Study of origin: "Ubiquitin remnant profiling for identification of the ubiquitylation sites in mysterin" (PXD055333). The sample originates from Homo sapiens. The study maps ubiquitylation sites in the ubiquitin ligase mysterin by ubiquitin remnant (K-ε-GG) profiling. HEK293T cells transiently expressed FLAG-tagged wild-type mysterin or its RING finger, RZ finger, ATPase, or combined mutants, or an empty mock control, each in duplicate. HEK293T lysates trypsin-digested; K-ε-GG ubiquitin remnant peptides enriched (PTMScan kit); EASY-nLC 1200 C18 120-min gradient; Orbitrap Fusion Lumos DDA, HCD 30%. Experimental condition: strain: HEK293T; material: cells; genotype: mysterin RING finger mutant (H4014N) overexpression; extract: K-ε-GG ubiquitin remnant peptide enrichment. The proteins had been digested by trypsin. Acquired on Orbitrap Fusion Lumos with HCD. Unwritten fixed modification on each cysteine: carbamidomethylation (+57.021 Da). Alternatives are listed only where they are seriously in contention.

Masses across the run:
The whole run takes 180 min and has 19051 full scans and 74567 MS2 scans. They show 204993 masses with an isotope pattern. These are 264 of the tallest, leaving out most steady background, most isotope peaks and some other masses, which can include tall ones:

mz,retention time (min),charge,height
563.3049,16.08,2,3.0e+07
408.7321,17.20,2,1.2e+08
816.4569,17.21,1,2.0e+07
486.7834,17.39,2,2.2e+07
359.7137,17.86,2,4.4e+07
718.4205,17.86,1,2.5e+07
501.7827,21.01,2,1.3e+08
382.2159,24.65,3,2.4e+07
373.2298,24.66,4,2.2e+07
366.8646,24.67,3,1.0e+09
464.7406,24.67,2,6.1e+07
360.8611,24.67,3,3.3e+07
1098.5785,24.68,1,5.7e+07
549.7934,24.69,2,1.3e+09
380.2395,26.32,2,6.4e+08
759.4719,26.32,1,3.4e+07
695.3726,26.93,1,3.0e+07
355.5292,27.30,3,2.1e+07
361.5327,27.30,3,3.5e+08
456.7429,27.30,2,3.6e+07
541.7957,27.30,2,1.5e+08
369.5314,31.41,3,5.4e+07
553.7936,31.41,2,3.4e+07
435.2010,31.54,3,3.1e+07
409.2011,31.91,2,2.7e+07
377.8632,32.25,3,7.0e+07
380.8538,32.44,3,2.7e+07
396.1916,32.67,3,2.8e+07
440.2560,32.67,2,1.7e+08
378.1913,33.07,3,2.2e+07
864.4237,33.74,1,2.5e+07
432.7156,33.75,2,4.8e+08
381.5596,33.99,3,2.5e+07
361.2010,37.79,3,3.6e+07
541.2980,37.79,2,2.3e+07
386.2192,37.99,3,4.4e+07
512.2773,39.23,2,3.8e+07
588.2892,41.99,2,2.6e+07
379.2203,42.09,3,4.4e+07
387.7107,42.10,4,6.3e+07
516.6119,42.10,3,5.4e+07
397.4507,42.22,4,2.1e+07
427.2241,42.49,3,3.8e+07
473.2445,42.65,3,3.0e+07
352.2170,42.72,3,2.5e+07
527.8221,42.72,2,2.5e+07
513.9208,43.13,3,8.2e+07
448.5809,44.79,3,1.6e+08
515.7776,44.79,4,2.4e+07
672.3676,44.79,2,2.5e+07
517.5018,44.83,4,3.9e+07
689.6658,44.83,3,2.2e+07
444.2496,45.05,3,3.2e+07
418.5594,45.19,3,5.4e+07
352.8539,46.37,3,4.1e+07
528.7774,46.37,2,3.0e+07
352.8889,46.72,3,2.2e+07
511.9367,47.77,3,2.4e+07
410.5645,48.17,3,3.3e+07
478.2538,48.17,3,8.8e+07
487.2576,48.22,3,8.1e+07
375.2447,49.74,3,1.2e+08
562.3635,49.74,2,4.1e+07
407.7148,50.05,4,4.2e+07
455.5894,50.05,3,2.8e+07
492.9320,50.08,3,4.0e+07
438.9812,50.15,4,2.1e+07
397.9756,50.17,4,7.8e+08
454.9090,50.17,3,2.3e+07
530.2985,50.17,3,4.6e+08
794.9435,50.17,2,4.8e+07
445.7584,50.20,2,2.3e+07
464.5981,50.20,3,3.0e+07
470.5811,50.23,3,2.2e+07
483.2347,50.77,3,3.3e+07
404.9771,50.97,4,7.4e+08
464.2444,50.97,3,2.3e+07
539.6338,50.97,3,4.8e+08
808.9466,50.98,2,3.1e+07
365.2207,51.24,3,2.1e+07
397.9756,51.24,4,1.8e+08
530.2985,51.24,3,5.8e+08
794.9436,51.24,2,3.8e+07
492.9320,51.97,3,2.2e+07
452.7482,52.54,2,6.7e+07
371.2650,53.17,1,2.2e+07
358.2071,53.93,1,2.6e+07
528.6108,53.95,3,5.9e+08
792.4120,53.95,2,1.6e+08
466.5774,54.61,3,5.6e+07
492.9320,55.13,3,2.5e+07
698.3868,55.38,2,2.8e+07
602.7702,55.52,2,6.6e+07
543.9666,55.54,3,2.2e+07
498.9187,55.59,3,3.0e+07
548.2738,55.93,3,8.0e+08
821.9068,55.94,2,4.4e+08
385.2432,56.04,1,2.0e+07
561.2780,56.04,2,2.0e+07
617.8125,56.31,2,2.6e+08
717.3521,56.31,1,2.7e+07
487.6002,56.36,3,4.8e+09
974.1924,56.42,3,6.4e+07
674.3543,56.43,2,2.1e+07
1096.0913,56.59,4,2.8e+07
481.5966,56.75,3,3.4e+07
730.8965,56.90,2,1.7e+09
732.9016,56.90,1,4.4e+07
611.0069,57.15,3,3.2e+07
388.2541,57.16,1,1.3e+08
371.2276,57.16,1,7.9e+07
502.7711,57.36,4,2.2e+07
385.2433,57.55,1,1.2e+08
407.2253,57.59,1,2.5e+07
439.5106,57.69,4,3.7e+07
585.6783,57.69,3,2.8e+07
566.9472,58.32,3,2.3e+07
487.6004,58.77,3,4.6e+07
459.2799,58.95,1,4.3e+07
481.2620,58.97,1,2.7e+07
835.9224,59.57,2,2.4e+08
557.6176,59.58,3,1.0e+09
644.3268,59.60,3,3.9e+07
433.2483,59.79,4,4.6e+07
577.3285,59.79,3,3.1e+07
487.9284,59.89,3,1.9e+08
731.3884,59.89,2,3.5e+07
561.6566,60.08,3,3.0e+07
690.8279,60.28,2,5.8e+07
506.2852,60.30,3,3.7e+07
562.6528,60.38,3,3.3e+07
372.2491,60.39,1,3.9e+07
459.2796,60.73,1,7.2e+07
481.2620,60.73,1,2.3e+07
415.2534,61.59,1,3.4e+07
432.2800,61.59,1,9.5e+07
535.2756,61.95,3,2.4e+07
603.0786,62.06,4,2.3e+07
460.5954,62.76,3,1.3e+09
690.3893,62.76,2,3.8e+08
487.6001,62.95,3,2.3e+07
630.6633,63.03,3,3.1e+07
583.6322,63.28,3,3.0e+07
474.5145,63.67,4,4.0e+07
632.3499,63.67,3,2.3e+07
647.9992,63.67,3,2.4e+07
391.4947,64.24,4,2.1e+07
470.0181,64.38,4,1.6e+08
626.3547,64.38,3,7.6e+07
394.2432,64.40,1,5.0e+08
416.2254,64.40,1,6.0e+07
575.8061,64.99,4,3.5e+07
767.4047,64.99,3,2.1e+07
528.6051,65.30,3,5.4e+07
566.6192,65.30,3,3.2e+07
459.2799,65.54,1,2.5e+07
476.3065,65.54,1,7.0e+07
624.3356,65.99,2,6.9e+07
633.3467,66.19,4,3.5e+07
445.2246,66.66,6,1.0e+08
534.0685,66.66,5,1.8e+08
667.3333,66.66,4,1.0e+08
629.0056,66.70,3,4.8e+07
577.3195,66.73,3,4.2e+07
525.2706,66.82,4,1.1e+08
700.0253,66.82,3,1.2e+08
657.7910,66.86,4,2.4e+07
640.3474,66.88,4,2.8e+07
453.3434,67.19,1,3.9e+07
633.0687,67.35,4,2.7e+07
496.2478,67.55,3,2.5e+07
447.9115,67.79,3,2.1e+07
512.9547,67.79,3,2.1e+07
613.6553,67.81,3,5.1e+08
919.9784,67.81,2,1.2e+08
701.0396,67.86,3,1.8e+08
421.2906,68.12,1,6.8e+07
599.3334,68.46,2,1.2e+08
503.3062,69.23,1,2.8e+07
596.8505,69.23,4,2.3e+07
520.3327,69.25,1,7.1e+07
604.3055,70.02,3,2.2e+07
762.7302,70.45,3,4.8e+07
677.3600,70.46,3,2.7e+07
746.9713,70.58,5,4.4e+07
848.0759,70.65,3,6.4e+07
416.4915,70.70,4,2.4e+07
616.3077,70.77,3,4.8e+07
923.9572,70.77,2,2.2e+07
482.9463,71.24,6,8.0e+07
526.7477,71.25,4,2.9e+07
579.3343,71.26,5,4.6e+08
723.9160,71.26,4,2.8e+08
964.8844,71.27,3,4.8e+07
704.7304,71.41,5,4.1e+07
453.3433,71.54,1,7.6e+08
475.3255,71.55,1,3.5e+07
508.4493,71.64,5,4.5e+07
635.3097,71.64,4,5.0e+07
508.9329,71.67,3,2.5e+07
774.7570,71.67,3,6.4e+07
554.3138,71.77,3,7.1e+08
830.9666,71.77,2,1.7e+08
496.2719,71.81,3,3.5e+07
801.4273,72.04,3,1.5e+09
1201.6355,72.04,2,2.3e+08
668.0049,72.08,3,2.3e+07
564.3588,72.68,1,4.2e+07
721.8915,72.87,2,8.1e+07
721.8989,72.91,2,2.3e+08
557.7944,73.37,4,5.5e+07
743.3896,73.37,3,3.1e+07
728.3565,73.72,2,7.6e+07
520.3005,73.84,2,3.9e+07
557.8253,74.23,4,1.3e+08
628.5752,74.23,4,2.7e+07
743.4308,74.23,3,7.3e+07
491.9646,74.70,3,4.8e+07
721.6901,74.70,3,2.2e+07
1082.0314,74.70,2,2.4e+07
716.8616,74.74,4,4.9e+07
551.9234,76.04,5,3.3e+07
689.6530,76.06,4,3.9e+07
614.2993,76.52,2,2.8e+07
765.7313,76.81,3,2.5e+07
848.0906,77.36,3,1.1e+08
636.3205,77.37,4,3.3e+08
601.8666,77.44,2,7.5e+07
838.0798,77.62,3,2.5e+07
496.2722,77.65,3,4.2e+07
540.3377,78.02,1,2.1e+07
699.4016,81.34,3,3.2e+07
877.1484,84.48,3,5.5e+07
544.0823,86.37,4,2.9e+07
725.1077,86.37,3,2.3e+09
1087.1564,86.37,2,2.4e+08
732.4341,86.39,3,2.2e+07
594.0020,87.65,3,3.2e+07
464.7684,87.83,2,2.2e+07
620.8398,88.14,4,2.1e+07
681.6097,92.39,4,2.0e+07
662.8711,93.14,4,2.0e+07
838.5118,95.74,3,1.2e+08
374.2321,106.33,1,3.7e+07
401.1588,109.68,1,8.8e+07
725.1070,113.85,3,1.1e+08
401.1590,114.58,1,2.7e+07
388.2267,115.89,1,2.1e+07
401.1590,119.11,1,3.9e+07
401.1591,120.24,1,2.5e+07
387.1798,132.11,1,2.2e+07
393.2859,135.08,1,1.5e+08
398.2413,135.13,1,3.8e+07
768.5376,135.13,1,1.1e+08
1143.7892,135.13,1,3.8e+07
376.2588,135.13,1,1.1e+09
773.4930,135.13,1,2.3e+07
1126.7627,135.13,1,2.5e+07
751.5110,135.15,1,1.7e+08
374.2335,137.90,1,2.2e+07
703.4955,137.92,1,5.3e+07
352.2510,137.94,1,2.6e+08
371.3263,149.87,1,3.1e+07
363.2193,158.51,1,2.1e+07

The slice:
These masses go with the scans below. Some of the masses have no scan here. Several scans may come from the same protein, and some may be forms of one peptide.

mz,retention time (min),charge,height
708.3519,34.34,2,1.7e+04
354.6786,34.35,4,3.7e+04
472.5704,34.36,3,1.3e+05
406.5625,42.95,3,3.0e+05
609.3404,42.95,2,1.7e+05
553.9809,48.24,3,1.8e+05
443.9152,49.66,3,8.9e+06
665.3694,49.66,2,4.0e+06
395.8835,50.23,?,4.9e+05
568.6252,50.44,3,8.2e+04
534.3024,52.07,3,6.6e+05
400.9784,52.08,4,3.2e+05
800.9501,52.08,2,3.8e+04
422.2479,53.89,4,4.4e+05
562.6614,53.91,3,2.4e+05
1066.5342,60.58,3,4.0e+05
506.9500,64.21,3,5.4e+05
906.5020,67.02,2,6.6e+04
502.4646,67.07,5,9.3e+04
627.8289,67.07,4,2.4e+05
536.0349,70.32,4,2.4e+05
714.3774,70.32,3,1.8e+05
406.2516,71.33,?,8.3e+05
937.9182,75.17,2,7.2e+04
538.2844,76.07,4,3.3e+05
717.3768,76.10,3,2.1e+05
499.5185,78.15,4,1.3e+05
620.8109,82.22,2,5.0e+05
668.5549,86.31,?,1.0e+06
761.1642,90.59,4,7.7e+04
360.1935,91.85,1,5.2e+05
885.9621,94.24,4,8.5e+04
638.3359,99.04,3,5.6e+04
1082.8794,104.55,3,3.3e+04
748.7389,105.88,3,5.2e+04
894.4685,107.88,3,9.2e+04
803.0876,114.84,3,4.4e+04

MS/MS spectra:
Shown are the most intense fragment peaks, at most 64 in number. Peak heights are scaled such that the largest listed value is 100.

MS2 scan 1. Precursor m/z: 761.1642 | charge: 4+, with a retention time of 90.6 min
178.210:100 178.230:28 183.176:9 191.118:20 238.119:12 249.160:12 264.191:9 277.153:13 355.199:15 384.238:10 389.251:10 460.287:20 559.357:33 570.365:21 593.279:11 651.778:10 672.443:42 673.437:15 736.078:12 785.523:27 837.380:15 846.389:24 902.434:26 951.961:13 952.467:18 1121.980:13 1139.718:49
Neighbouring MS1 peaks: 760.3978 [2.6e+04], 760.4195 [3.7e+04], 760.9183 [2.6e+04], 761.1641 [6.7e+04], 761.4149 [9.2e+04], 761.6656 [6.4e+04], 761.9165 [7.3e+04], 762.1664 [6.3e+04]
Marked peaks: 389.251 y2 | 460.287 y3 | 559.357 y4 | 672.443 y5 | 785.523 y6 | 1139.718 y10 | 570.365 y10++ | 902.434 b16++ | 951.961 b17++ | 837.380 b15-NH3++ | 191.118 a2 | 355.199 VPSA internal | 952.467 b17++ iso1
Ranked matches:
1. AFSEADM[Oxidation]ERPLQELGLVPSAVLIVAK[GG]K, probability 0.85
Source protein: UBX domain-containing protein 1 (UBXN1, Q04323)

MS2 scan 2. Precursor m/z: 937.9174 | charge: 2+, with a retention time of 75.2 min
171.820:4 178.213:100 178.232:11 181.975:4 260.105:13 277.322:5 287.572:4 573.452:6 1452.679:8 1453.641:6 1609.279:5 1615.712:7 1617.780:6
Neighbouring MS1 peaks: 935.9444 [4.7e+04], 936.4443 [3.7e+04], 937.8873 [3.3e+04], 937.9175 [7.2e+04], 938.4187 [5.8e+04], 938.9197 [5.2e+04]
Marked peaks: 1452.679 y10 | 1615.712 y11 | 260.105 b2
Ranked matches:
1. MQYSMEYFQFMK[GG]K, probability 0.55
Source protein: Ubiquitin carboxyl-terminal hydrolase 9X (USP9X, Q93008), if the peptide is right

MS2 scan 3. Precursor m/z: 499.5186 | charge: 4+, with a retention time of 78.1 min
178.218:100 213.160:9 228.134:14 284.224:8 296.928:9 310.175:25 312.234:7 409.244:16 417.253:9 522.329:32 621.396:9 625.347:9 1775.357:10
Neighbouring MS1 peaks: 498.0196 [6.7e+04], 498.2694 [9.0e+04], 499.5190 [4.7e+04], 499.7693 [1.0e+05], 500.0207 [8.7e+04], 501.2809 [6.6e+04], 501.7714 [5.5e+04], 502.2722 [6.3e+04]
Marked peaks: 310.175 y2 | 409.244 y3 | 522.329 y4 | 621.396 y5 | 228.134 b2 | 625.347 b5 | 213.160 VI internal
Ranked matches:
1. VQFHLK[GG]NFDMVIVYK, probability 0.90
Source protein: FACT complex subunit SPT16 (SUPT16H, Q9Y5B9)

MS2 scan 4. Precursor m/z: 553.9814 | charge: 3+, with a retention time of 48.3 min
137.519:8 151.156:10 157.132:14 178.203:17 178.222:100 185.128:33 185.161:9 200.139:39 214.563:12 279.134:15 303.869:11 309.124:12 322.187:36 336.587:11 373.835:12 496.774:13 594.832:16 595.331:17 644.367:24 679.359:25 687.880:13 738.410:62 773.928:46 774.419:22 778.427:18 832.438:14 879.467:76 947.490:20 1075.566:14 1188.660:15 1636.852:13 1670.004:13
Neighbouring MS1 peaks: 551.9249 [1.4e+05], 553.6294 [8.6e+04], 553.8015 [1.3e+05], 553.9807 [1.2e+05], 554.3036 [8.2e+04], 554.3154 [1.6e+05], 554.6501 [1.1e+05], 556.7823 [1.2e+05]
Marked peaks: 832.438 y6 | 947.490 y7 | 1075.566 y8 | 1188.660 y9 | 594.832 y9++ | 644.367 y10++ | 687.880 y11++ | 738.410 y12++ | 773.928 y13++ | 185.128 b2 | 679.359 y11-NH3++ | 157.132 a2 | 595.331 y9++ iso1
Ranked matches:
1. LATSVLKDEK[GG]SNLK, probability 0.50
2. LATSVLKDEKSNLK[GG], probability 0.45
Source protein: RNA polymerase-associated protein CTR9 homolog (CTR9, Q6PD62)

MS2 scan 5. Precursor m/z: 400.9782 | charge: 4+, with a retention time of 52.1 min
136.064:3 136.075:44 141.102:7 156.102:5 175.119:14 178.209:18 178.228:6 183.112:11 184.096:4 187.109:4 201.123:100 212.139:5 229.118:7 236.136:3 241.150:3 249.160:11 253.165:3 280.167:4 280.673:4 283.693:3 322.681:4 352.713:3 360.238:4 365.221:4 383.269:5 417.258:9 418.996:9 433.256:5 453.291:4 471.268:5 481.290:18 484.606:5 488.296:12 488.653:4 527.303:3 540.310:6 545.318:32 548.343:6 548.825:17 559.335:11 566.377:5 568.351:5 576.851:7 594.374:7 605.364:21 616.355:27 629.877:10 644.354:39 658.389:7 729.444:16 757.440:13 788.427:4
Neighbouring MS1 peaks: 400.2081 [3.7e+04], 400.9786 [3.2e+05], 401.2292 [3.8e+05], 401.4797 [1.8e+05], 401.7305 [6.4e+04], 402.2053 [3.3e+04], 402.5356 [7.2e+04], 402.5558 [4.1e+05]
Marked peaks: 175.119 y1 | 417.258 y2 | 545.318 y3 | 616.355 y4 | 729.444 y5 | 365.221 y5++ | 548.825 y8++ | 605.364 y9++ | 229.118 b2 | 527.303 y3-H2O | 540.310 y8-NH3++ | 201.123 a2 | 433.256 YIR internal | 481.290 IRPN internal | 136.075 imm(Y)
Ranked matches:
1. DLYIRPNIAQK[GG]R, probability 0.99
Source protein: FACT complex subunit SPT16 (SUPT16H, Q9Y5B9)

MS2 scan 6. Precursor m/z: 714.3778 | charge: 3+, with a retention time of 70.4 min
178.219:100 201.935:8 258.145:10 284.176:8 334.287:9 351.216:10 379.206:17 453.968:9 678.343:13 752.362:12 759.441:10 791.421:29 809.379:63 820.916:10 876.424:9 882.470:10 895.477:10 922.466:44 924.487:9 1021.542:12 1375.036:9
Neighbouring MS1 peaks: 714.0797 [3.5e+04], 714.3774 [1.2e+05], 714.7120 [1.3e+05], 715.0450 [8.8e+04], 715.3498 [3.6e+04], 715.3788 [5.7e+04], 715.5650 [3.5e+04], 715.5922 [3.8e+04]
Marked peaks: 752.362 y7 | 809.379 y8 | 922.466 y9 | 1021.542 y10 | 379.206 b4 | 678.343 b7 | 791.421 b8 | 258.145 y2-NH3 | 351.216 a4
Ranked matches:
1. ALGHPAMLSK[GG]VLGGSFADQK, probability 0.90
Source protein: Ubiquitin carboxyl-terminal hydrolase 9X (USP9X, Q93008)

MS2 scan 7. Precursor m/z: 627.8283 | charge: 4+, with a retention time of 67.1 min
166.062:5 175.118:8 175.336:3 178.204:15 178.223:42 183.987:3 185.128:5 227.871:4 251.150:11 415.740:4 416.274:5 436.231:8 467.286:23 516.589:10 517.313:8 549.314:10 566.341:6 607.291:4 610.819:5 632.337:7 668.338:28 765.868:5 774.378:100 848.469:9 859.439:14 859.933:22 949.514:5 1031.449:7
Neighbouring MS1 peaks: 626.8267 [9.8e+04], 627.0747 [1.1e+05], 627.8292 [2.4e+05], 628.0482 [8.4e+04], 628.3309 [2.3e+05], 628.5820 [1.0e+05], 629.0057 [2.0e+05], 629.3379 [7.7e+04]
Marked peaks: 175.118 y1 | 517.313 y4 | 632.337 y5 | 949.514 y8 | 610.819 y10++ | 668.338 y11++ | 774.378 y13++ | 516.589 y13+++ | 859.439 y15++ | 251.150 b2 | 436.231 b4 | 549.314 b5 | 848.469 b7 | 765.868 y13-NH3++ | 415.740 b7-H2O++ | 185.128 AL internal | 859.933 y15++ iso1
Ranked matches:
1. IHNALK[GG]GIPDDRDGLFDTIQR, probability 0.99
Source protein: Ubiquitin carboxyl-terminal hydrolase 9X (USP9X, Q93008) (or a close relative)

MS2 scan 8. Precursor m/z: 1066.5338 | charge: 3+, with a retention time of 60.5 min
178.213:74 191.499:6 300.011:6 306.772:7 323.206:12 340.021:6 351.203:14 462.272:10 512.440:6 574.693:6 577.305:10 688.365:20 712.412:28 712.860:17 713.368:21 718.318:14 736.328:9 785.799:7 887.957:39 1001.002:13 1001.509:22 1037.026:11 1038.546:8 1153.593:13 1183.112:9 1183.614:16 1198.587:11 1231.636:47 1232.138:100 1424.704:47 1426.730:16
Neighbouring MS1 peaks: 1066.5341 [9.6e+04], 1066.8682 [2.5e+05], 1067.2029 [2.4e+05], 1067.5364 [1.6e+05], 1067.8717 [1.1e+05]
Marked peaks: 712.412 y5 | 1153.593 y9 | 577.305 y9++ | 1424.704 y12 | 712.860 y12++ | 887.957 y16++ | 1001.002 y18++ | 1183.112 y22++ | 1231.636 y23++ | 736.328 b8 | 1038.546 y8-H2O | 718.318 b8-H2O | 351.203 PGPV internal | 462.272 PPPVA internal | 713.368 y12++ iso1 | 1001.509 y18++ iso1 | 1183.614 y22++ iso1 | 1232.138 y23++ iso1
Ranked matches:
1. YGGSVGSQPPPVAPEPGPVPSSPSQEPPTK[GG]R, probability 0.60
Source protein: UBX domain-containing protein 1 (UBXN1, Q04323), if the peptide is right

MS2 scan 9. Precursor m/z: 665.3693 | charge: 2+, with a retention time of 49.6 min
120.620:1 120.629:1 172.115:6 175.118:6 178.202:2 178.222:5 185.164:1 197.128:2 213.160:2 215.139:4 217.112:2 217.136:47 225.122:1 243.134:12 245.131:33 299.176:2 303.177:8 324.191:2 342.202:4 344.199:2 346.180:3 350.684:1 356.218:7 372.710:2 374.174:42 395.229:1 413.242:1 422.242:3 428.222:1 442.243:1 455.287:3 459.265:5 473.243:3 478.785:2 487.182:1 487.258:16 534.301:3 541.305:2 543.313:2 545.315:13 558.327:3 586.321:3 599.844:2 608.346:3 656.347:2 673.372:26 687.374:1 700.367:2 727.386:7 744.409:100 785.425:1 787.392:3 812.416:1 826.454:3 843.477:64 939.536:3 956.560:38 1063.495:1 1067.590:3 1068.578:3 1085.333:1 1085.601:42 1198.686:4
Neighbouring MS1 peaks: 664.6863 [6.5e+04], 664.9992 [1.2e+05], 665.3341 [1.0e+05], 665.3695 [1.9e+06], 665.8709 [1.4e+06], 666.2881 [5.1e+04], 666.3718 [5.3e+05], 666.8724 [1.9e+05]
Marked peaks: 175.118 y1 | 303.177 y2 | 545.315 y3 | 673.372 y4 | 744.409 y5 | 372.710 y5++ | 843.477 y6 | 422.242 y6++ | 956.560 y7 | 478.785 y7++ | 1085.601 y8 | 1198.686 y9 | 599.844 y9++ | 245.131 b2 | 374.174 b3 | 487.258 b4 | 586.321 b5 | 785.425 b7 | 656.347 y4-NH3 | 727.386 y5-NH3 | 826.454 y6-NH3 | 939.536 y7-NH3 | 1067.590 y8-H2O | 1068.578 y8-NH3 | 534.301 y8-H2O++ | 217.136 a2 | 346.180 a3 | 459.265 a4 | 558.327 a5 | 185.164 LV-CO internal | 213.160 LV internal | 215.139 LE-CO internal | 225.122 LE-H2O internal | 243.134 LE internal | 324.191 ELV-H2O internal | 342.202 ELV internal | 356.218 LEL internal | 442.243 AQK[GG] internal | 455.287 LELV internal | 541.305 VAQK[GG] internal
Ranked matches:
1. MLELVAQK[GG]QR, probability 0.99
Source protein: UBX domain-containing protein 1 (UBXN1, Q04323)

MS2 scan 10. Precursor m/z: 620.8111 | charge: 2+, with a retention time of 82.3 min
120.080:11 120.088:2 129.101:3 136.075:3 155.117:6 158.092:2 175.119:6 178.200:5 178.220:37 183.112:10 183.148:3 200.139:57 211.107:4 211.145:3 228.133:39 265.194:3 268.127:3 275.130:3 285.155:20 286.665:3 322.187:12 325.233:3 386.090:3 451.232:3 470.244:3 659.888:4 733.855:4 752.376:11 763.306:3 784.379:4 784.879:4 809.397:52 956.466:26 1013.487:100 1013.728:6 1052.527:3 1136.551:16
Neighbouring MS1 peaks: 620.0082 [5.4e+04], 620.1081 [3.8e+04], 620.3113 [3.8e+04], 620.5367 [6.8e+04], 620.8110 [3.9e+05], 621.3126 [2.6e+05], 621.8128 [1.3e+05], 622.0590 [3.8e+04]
Marked peaks: 175.119 y1 | 322.187 y2 | 451.232 y3 | 752.376 y6 | 809.397 y7 | 956.466 y8 | 1013.487 y9 | 228.133 b2 | 285.155 b3 | 158.092 y1-NH3 | 211.107 b2-NH3 | 268.127 b3-NH3 | 200.139 a2 | 120.080 imm(F)
Ranked matches:
1. NLGFGMGIEFR, probability 0.99
Source protein: FACT complex subunit SPT16 (SUPT16H, Q9Y5B9)

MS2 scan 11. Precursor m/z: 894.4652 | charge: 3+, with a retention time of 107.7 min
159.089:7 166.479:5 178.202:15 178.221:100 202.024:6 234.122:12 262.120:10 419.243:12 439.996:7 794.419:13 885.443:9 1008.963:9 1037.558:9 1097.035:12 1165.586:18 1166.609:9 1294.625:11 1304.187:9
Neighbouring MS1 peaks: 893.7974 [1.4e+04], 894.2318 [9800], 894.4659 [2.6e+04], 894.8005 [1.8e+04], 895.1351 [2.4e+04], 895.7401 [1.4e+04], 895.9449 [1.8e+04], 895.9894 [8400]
Marked peaks: 419.243 y3 | 794.419 y6 | 1165.586 y9 | 1294.625 y10 | 262.120 b2 | 234.122 a2
Ranked matches:
1. NFIEK[GG]VEALTKEELEFEVPFR, probability 0.45
2. NFIEKVEALTK[GG]EELEFEVPFR, probability 0.45
Source protein: FACT complex subunit SPT16 (SUPT16H, Q9Y5B9)

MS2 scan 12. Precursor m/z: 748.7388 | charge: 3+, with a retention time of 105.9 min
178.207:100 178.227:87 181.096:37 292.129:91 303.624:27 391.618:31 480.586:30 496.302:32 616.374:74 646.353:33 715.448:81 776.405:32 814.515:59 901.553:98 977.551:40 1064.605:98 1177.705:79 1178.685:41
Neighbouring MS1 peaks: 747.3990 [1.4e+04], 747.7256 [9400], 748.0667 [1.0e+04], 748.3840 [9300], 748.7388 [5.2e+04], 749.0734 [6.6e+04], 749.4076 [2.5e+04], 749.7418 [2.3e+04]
Marked peaks: 616.374 y5 | 715.448 y6 | 814.515 y7 | 901.553 y8 | 1064.605 y9 | 1177.705 y10 | 292.129 b2
Ranked matches:
1. YQYAELGK[GG]LYSVVSQLIR, probability 0.90
Source protein: Ubiquitin carboxyl-terminal hydrolase 9X (USP9X, Q93008) (or a close relative)

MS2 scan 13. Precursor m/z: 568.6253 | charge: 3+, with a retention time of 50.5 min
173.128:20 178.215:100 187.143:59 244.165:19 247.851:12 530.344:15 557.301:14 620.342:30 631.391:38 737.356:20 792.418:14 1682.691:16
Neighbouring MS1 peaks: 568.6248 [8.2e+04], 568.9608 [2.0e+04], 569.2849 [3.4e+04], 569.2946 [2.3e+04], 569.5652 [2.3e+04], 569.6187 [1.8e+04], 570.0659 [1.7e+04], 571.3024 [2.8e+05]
Marked peaks: 244.165 y2 | 620.342 y5 | 792.418 y7 | 557.301 b4
Ranked matches:
1. K[GG]LNSPEETAFQTPK, probability 0.90
Source protein: Nucleoporin NDC1 (NDC1, Q9BTX1)

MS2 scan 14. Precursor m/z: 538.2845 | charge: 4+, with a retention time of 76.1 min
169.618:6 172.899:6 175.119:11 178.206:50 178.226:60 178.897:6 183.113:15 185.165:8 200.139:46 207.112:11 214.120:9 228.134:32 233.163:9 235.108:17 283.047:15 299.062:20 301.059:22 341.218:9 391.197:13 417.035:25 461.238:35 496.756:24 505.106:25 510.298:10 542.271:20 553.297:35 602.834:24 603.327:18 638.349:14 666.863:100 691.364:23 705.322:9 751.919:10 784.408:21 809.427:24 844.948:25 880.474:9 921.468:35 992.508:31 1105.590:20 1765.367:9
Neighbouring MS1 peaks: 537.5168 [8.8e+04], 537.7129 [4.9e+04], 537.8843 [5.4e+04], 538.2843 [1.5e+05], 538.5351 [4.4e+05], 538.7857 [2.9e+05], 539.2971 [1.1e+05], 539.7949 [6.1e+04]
Marked peaks: 175.119 y1 | 542.271 y4 | 784.408 y5 | 921.468 y6 | 461.238 y6++ | 992.508 y7 | 496.756 y7++ | 1105.590 y8 | 553.297 y8++ | 602.834 y9++ | 638.349 y10++ | 666.863 y11++ | 751.919 y13++ | 809.427 y14++ | 844.948 y15++ | 880.474 y16++ | 228.134 b2 | 391.197 b3 | 705.322 b7 | 200.139 a2 | 207.112 YA-CO internal | 235.108 YA internal | 341.218 IGAV internal
Ranked matches:
1. NLYAAN[Deamidated]GIGAVLAHK[GG]GYFR, probability 0.90
Source protein: RNA polymerase-associated protein CTR9 homolog (CTR9, Q6PD62)

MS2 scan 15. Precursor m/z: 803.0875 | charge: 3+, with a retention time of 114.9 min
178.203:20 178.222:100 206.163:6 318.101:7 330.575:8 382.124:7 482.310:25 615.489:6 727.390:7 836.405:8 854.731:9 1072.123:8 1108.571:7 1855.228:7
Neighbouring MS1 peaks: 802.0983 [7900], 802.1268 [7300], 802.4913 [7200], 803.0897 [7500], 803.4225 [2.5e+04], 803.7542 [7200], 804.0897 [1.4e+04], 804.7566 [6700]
Marked peaks: 482.310 y4 | 727.390 y6 | 1108.571 b9
Ranked matches:
1. YISFLWQVADLGSSLNMPPLR, probability 0.60
Source protein: Ubiquitin carboxyl-terminal hydrolase 9X (USP9X, Q93008), if the peptide is right

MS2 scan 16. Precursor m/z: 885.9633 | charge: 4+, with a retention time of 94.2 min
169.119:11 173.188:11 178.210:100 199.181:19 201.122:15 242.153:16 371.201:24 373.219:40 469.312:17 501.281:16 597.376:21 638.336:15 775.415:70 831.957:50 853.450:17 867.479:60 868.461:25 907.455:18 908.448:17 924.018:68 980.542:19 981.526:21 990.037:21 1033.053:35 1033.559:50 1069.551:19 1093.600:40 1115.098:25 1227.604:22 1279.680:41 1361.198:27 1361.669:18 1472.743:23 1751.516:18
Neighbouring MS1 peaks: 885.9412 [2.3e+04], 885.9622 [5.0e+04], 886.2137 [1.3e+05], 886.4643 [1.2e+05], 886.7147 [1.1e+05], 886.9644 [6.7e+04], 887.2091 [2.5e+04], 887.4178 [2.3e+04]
Marked peaks: 373.219 y3 | 501.281 y4 | 638.336 y5 | 980.542 y8 | 1093.600 y9 | 1279.680 y10 | 775.415 y13++ | 831.957 y14++ | 867.479 y15++ | 924.018 y16++ | 1033.053 y18++ | 1472.743 y26++ | 469.312 b3 | 597.376 b4 | 199.181 a2 | 371.201 K[GG]Q internal | 1033.559 y18++ iso1
Ranked matches:
1. ILK[GG]QPSTQSDTYSMLALGNVWLQTLHQPTR, probability 0.90
Source protein: RNA polymerase-associated protein CTR9 homolog (CTR9, Q6PD62)

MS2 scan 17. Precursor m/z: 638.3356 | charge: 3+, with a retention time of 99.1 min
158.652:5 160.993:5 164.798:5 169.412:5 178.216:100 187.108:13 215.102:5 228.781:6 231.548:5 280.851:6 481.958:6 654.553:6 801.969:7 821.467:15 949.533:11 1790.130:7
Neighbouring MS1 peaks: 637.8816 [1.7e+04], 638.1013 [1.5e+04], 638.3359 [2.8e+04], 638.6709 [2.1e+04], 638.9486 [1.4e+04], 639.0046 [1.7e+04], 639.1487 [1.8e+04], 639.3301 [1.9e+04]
Marked peaks: 821.467 y6 | 949.533 y7 | 215.102 b2 | 187.108 a2
Ranked matches:
1. DVDNLFFLQGFLK[GG]SR, probability 0.60
Source protein: DENN domain-containing protein 4B (DENND4B, O75064), if the peptide is right

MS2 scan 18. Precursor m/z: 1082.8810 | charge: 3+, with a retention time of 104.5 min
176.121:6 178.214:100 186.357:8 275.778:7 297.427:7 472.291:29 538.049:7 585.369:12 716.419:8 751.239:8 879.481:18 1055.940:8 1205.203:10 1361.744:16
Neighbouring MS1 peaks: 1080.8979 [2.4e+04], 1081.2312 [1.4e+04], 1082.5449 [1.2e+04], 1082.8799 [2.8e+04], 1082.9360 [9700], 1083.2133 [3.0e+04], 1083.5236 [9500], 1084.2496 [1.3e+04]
Marked peaks: 472.291 y4 | 585.369 y5 | 879.481 y7 | 1361.744 y11 | 716.419 b6
Ranked matches:
1. GFVGLK[GG]NAGATCYMNSVIQQLYMIPSIR picked at isotope +1, probability 0.60
Source protein: Ubiquitin carboxyl-terminal hydrolase 9X (USP9X, Q93008) (or a close relative), if the peptide is right

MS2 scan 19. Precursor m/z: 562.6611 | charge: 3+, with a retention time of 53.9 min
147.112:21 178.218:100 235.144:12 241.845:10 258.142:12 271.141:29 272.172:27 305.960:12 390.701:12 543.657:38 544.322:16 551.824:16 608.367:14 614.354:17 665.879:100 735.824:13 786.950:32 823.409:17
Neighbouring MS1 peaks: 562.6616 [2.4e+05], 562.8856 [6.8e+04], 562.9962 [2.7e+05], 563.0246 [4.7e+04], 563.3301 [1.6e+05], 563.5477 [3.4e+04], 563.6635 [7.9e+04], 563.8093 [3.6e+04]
Marked peaks: 147.112 y1 | 551.824 y9++ | 608.367 y10++ | 665.879 y11++ | 786.950 y12++ | 614.354 b9++ | 258.142 y2-NH3
Ranked matches:
1. LK[GG]DLYIRPNIAQK, probability 0.99
Source protein: FACT complex subunit SPT16 (SUPT16H, Q9Y5B9)

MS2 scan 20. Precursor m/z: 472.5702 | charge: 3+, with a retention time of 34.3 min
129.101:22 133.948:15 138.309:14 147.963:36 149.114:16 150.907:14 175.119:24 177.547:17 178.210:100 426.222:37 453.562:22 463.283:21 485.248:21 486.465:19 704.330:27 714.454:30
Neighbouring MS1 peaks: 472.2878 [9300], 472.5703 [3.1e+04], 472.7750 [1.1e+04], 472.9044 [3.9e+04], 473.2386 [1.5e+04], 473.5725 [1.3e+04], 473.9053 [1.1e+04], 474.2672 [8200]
Marked peaks: 175.119 y1 | 426.222 y3 | 704.330 y5 | 485.248 b3
Ranked matches:
1. K[GG]QNVQFMHNR, probability 0.90
Source protein: Ubiquitin carboxyl-terminal hydrolase 9X (USP9X, Q93008)

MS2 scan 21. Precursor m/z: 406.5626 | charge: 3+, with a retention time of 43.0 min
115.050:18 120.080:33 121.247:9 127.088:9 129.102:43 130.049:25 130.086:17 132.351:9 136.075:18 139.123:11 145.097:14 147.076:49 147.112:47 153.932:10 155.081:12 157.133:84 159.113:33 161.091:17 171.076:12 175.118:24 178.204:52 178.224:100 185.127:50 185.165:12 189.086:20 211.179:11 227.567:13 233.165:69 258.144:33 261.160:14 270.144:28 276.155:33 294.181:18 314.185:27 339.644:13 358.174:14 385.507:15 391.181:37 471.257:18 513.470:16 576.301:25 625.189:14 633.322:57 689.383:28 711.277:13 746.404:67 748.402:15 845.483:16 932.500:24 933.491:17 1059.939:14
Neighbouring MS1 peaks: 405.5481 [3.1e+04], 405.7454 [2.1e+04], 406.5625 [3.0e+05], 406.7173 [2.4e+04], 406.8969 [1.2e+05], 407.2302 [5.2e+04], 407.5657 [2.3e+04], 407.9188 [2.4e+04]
Marked peaks: 147.112 y1 | 276.155 y2 | 391.181 y3 | 633.322 y4 | 746.404 y5 | 845.483 y6 | 932.500 y7 | 185.127 b2 | 129.102 y1-H2O | 130.086 y1-NH3 | 258.144 y2-H2O | 157.133 a2 | 471.257 LK[GG]D internal
Ranked matches:
1. LATSVLK[GG]DEK, probability 0.99
Source protein: RNA polymerase-associated protein CTR9 homolog (CTR9, Q6PD62)

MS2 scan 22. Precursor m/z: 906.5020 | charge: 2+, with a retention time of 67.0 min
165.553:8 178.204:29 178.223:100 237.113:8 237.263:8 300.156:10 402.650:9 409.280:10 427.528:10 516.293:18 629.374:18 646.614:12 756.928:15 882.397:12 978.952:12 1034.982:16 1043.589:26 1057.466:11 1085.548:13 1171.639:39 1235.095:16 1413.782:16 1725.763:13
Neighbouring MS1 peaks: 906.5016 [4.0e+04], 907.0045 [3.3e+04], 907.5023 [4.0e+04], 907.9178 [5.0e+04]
Marked peaks: 516.293 y4 | 629.374 y5 | 1043.589 y9 | 1171.639 y10 | 1413.782 y11 | 756.928 y12++ | 300.156 b3
Ranked matches:
1. EGIVK[GG]QDSLVINLNR, probability 0.90
Source protein: FACT complex subunit SPT16 (SUPT16H, Q9Y5B9)

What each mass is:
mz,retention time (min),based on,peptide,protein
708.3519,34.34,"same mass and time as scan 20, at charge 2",K[GG]QNVQFMHNR,USP9X
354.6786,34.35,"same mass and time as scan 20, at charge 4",K[GG]QNVQFMHNR,USP9X
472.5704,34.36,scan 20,K[GG]QNVQFMHNR,USP9X
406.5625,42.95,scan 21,LATSVLK[GG]DEK,CTR9
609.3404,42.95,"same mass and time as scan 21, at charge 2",LATSVLK[GG]DEK,CTR9
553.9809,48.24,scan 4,LATSVLKDEK[GG]SNLK (site uncertain),CTR9
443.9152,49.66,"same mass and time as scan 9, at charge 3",MLELVAQK[GG]QR,UBXN1
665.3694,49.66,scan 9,MLELVAQK[GG]QR,UBXN1
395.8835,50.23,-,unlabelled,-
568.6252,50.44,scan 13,K[GG]LNSPEETAFQTPK,NDC1
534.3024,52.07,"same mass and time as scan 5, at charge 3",DLYIRPNIAQK[GG]R,SUPT16H
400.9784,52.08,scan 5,DLYIRPNIAQK[GG]R,SUPT16H
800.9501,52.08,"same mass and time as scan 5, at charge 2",DLYIRPNIAQK[GG]R,SUPT16H
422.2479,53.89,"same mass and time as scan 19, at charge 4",LK[GG]DLYIRPNIAQK,SUPT16H
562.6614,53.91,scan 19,LK[GG]DLYIRPNIAQK,SUPT16H
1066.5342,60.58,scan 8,YGGSVGSQPPPVAPEPGPVPSSPSQEPPTK[GG]R (uncertain),"UBXN1, if the peptide is right"
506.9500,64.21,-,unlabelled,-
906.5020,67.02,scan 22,EGIVK[GG]QDSLVINLNR,SUPT16H
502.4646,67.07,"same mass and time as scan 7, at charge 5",IHNALK[GG]GIPDDRDGLFDTIQR,USP9X (or a close relative)
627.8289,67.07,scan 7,IHNALK[GG]GIPDDRDGLFDTIQR,USP9X (or a close relative)
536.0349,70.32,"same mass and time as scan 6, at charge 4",ALGHPAMLSK[GG]VLGGSFADQK,USP9X
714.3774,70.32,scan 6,ALGHPAMLSK[GG]VLGGSFADQK,USP9X
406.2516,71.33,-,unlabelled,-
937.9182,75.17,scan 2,MQYSMEYFQFMK[GG]K (uncertain),"USP9X, if the peptide is right"
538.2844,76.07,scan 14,NLYAAN[Deamidated]GIGAVLAHK[GG]GYFR,CTR9
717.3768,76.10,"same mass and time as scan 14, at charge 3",NLYAAN[Deamidated]GIGAVLAHK[GG]GYFR,CTR9
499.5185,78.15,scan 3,VQFHLK[GG]NFDMVIVYK,SUPT16H
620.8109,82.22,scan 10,NLGFGMGIEFR,SUPT16H
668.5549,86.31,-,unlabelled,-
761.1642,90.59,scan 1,AFSEADM[Oxidation]ERPLQELGLVPSAVLIVAK[GG]K,UBXN1
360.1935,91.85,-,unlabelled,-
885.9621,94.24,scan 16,ILK[GG]QPSTQSDTYSMLALGNVWLQTLHQPTR,CTR9
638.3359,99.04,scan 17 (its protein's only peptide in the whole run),DVDNLFFLQGFLK[GG]SR (uncertain),"DENND4B, if the peptide is right (rests on one peptide)"
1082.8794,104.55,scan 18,GFVGLK[GG]NAGATCYMNSVIQQLYMIPSIR picked at isotope +1 (uncertain),"USP9X (or a close relative), if the peptide is right"
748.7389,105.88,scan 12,YQYAELGK[GG]LYSVVSQLIR,USP9X (or a close relative)
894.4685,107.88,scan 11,NFIEK[GG]VEALTKEELEFEVPFR (site uncertain),SUPT16H
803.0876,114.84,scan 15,YISFLWQVADLGSSLNMPPLR (uncertain),"USP9X, if the peptide is right"

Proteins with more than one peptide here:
- Scans 1 and 9: 2 peptides of UBX domain-containing protein 1 (UBXN1, Q04323). These scans cover residues 98-107 and 268-294 of its 297 residues. Scan 8 may belong here too.
- Scans 3, 5, 10, 11, 19 and 22: 6 peptides of FACT complex subunit SPT16 (SUPT16H, Q9Y5B9). These scans cover residues 347-357, 643-657, 662-675, 782-802 and 848-862 of its 1047 residues.
- Scans 4, 14, 16 and 21: 4 peptides of RNA polymerase-associated protein CTR9 homolog (CTR9, Q6PD62). These scans cover residues 591-620, 646-664 and 764-777 of its 1173 residues.
- Scans 6, 7, 12 and 20: 4 peptides of Ubiquitin carboxyl-terminal hydrolase 9X (USP9X, Q93008). These scans cover residues 1703-1722, 1993-2002, 2220-2237 and 2355-2375 of its 2554 residues. 2 of the peptides could also come from a close relative. Scans 2, 15 and 18 may belong here too.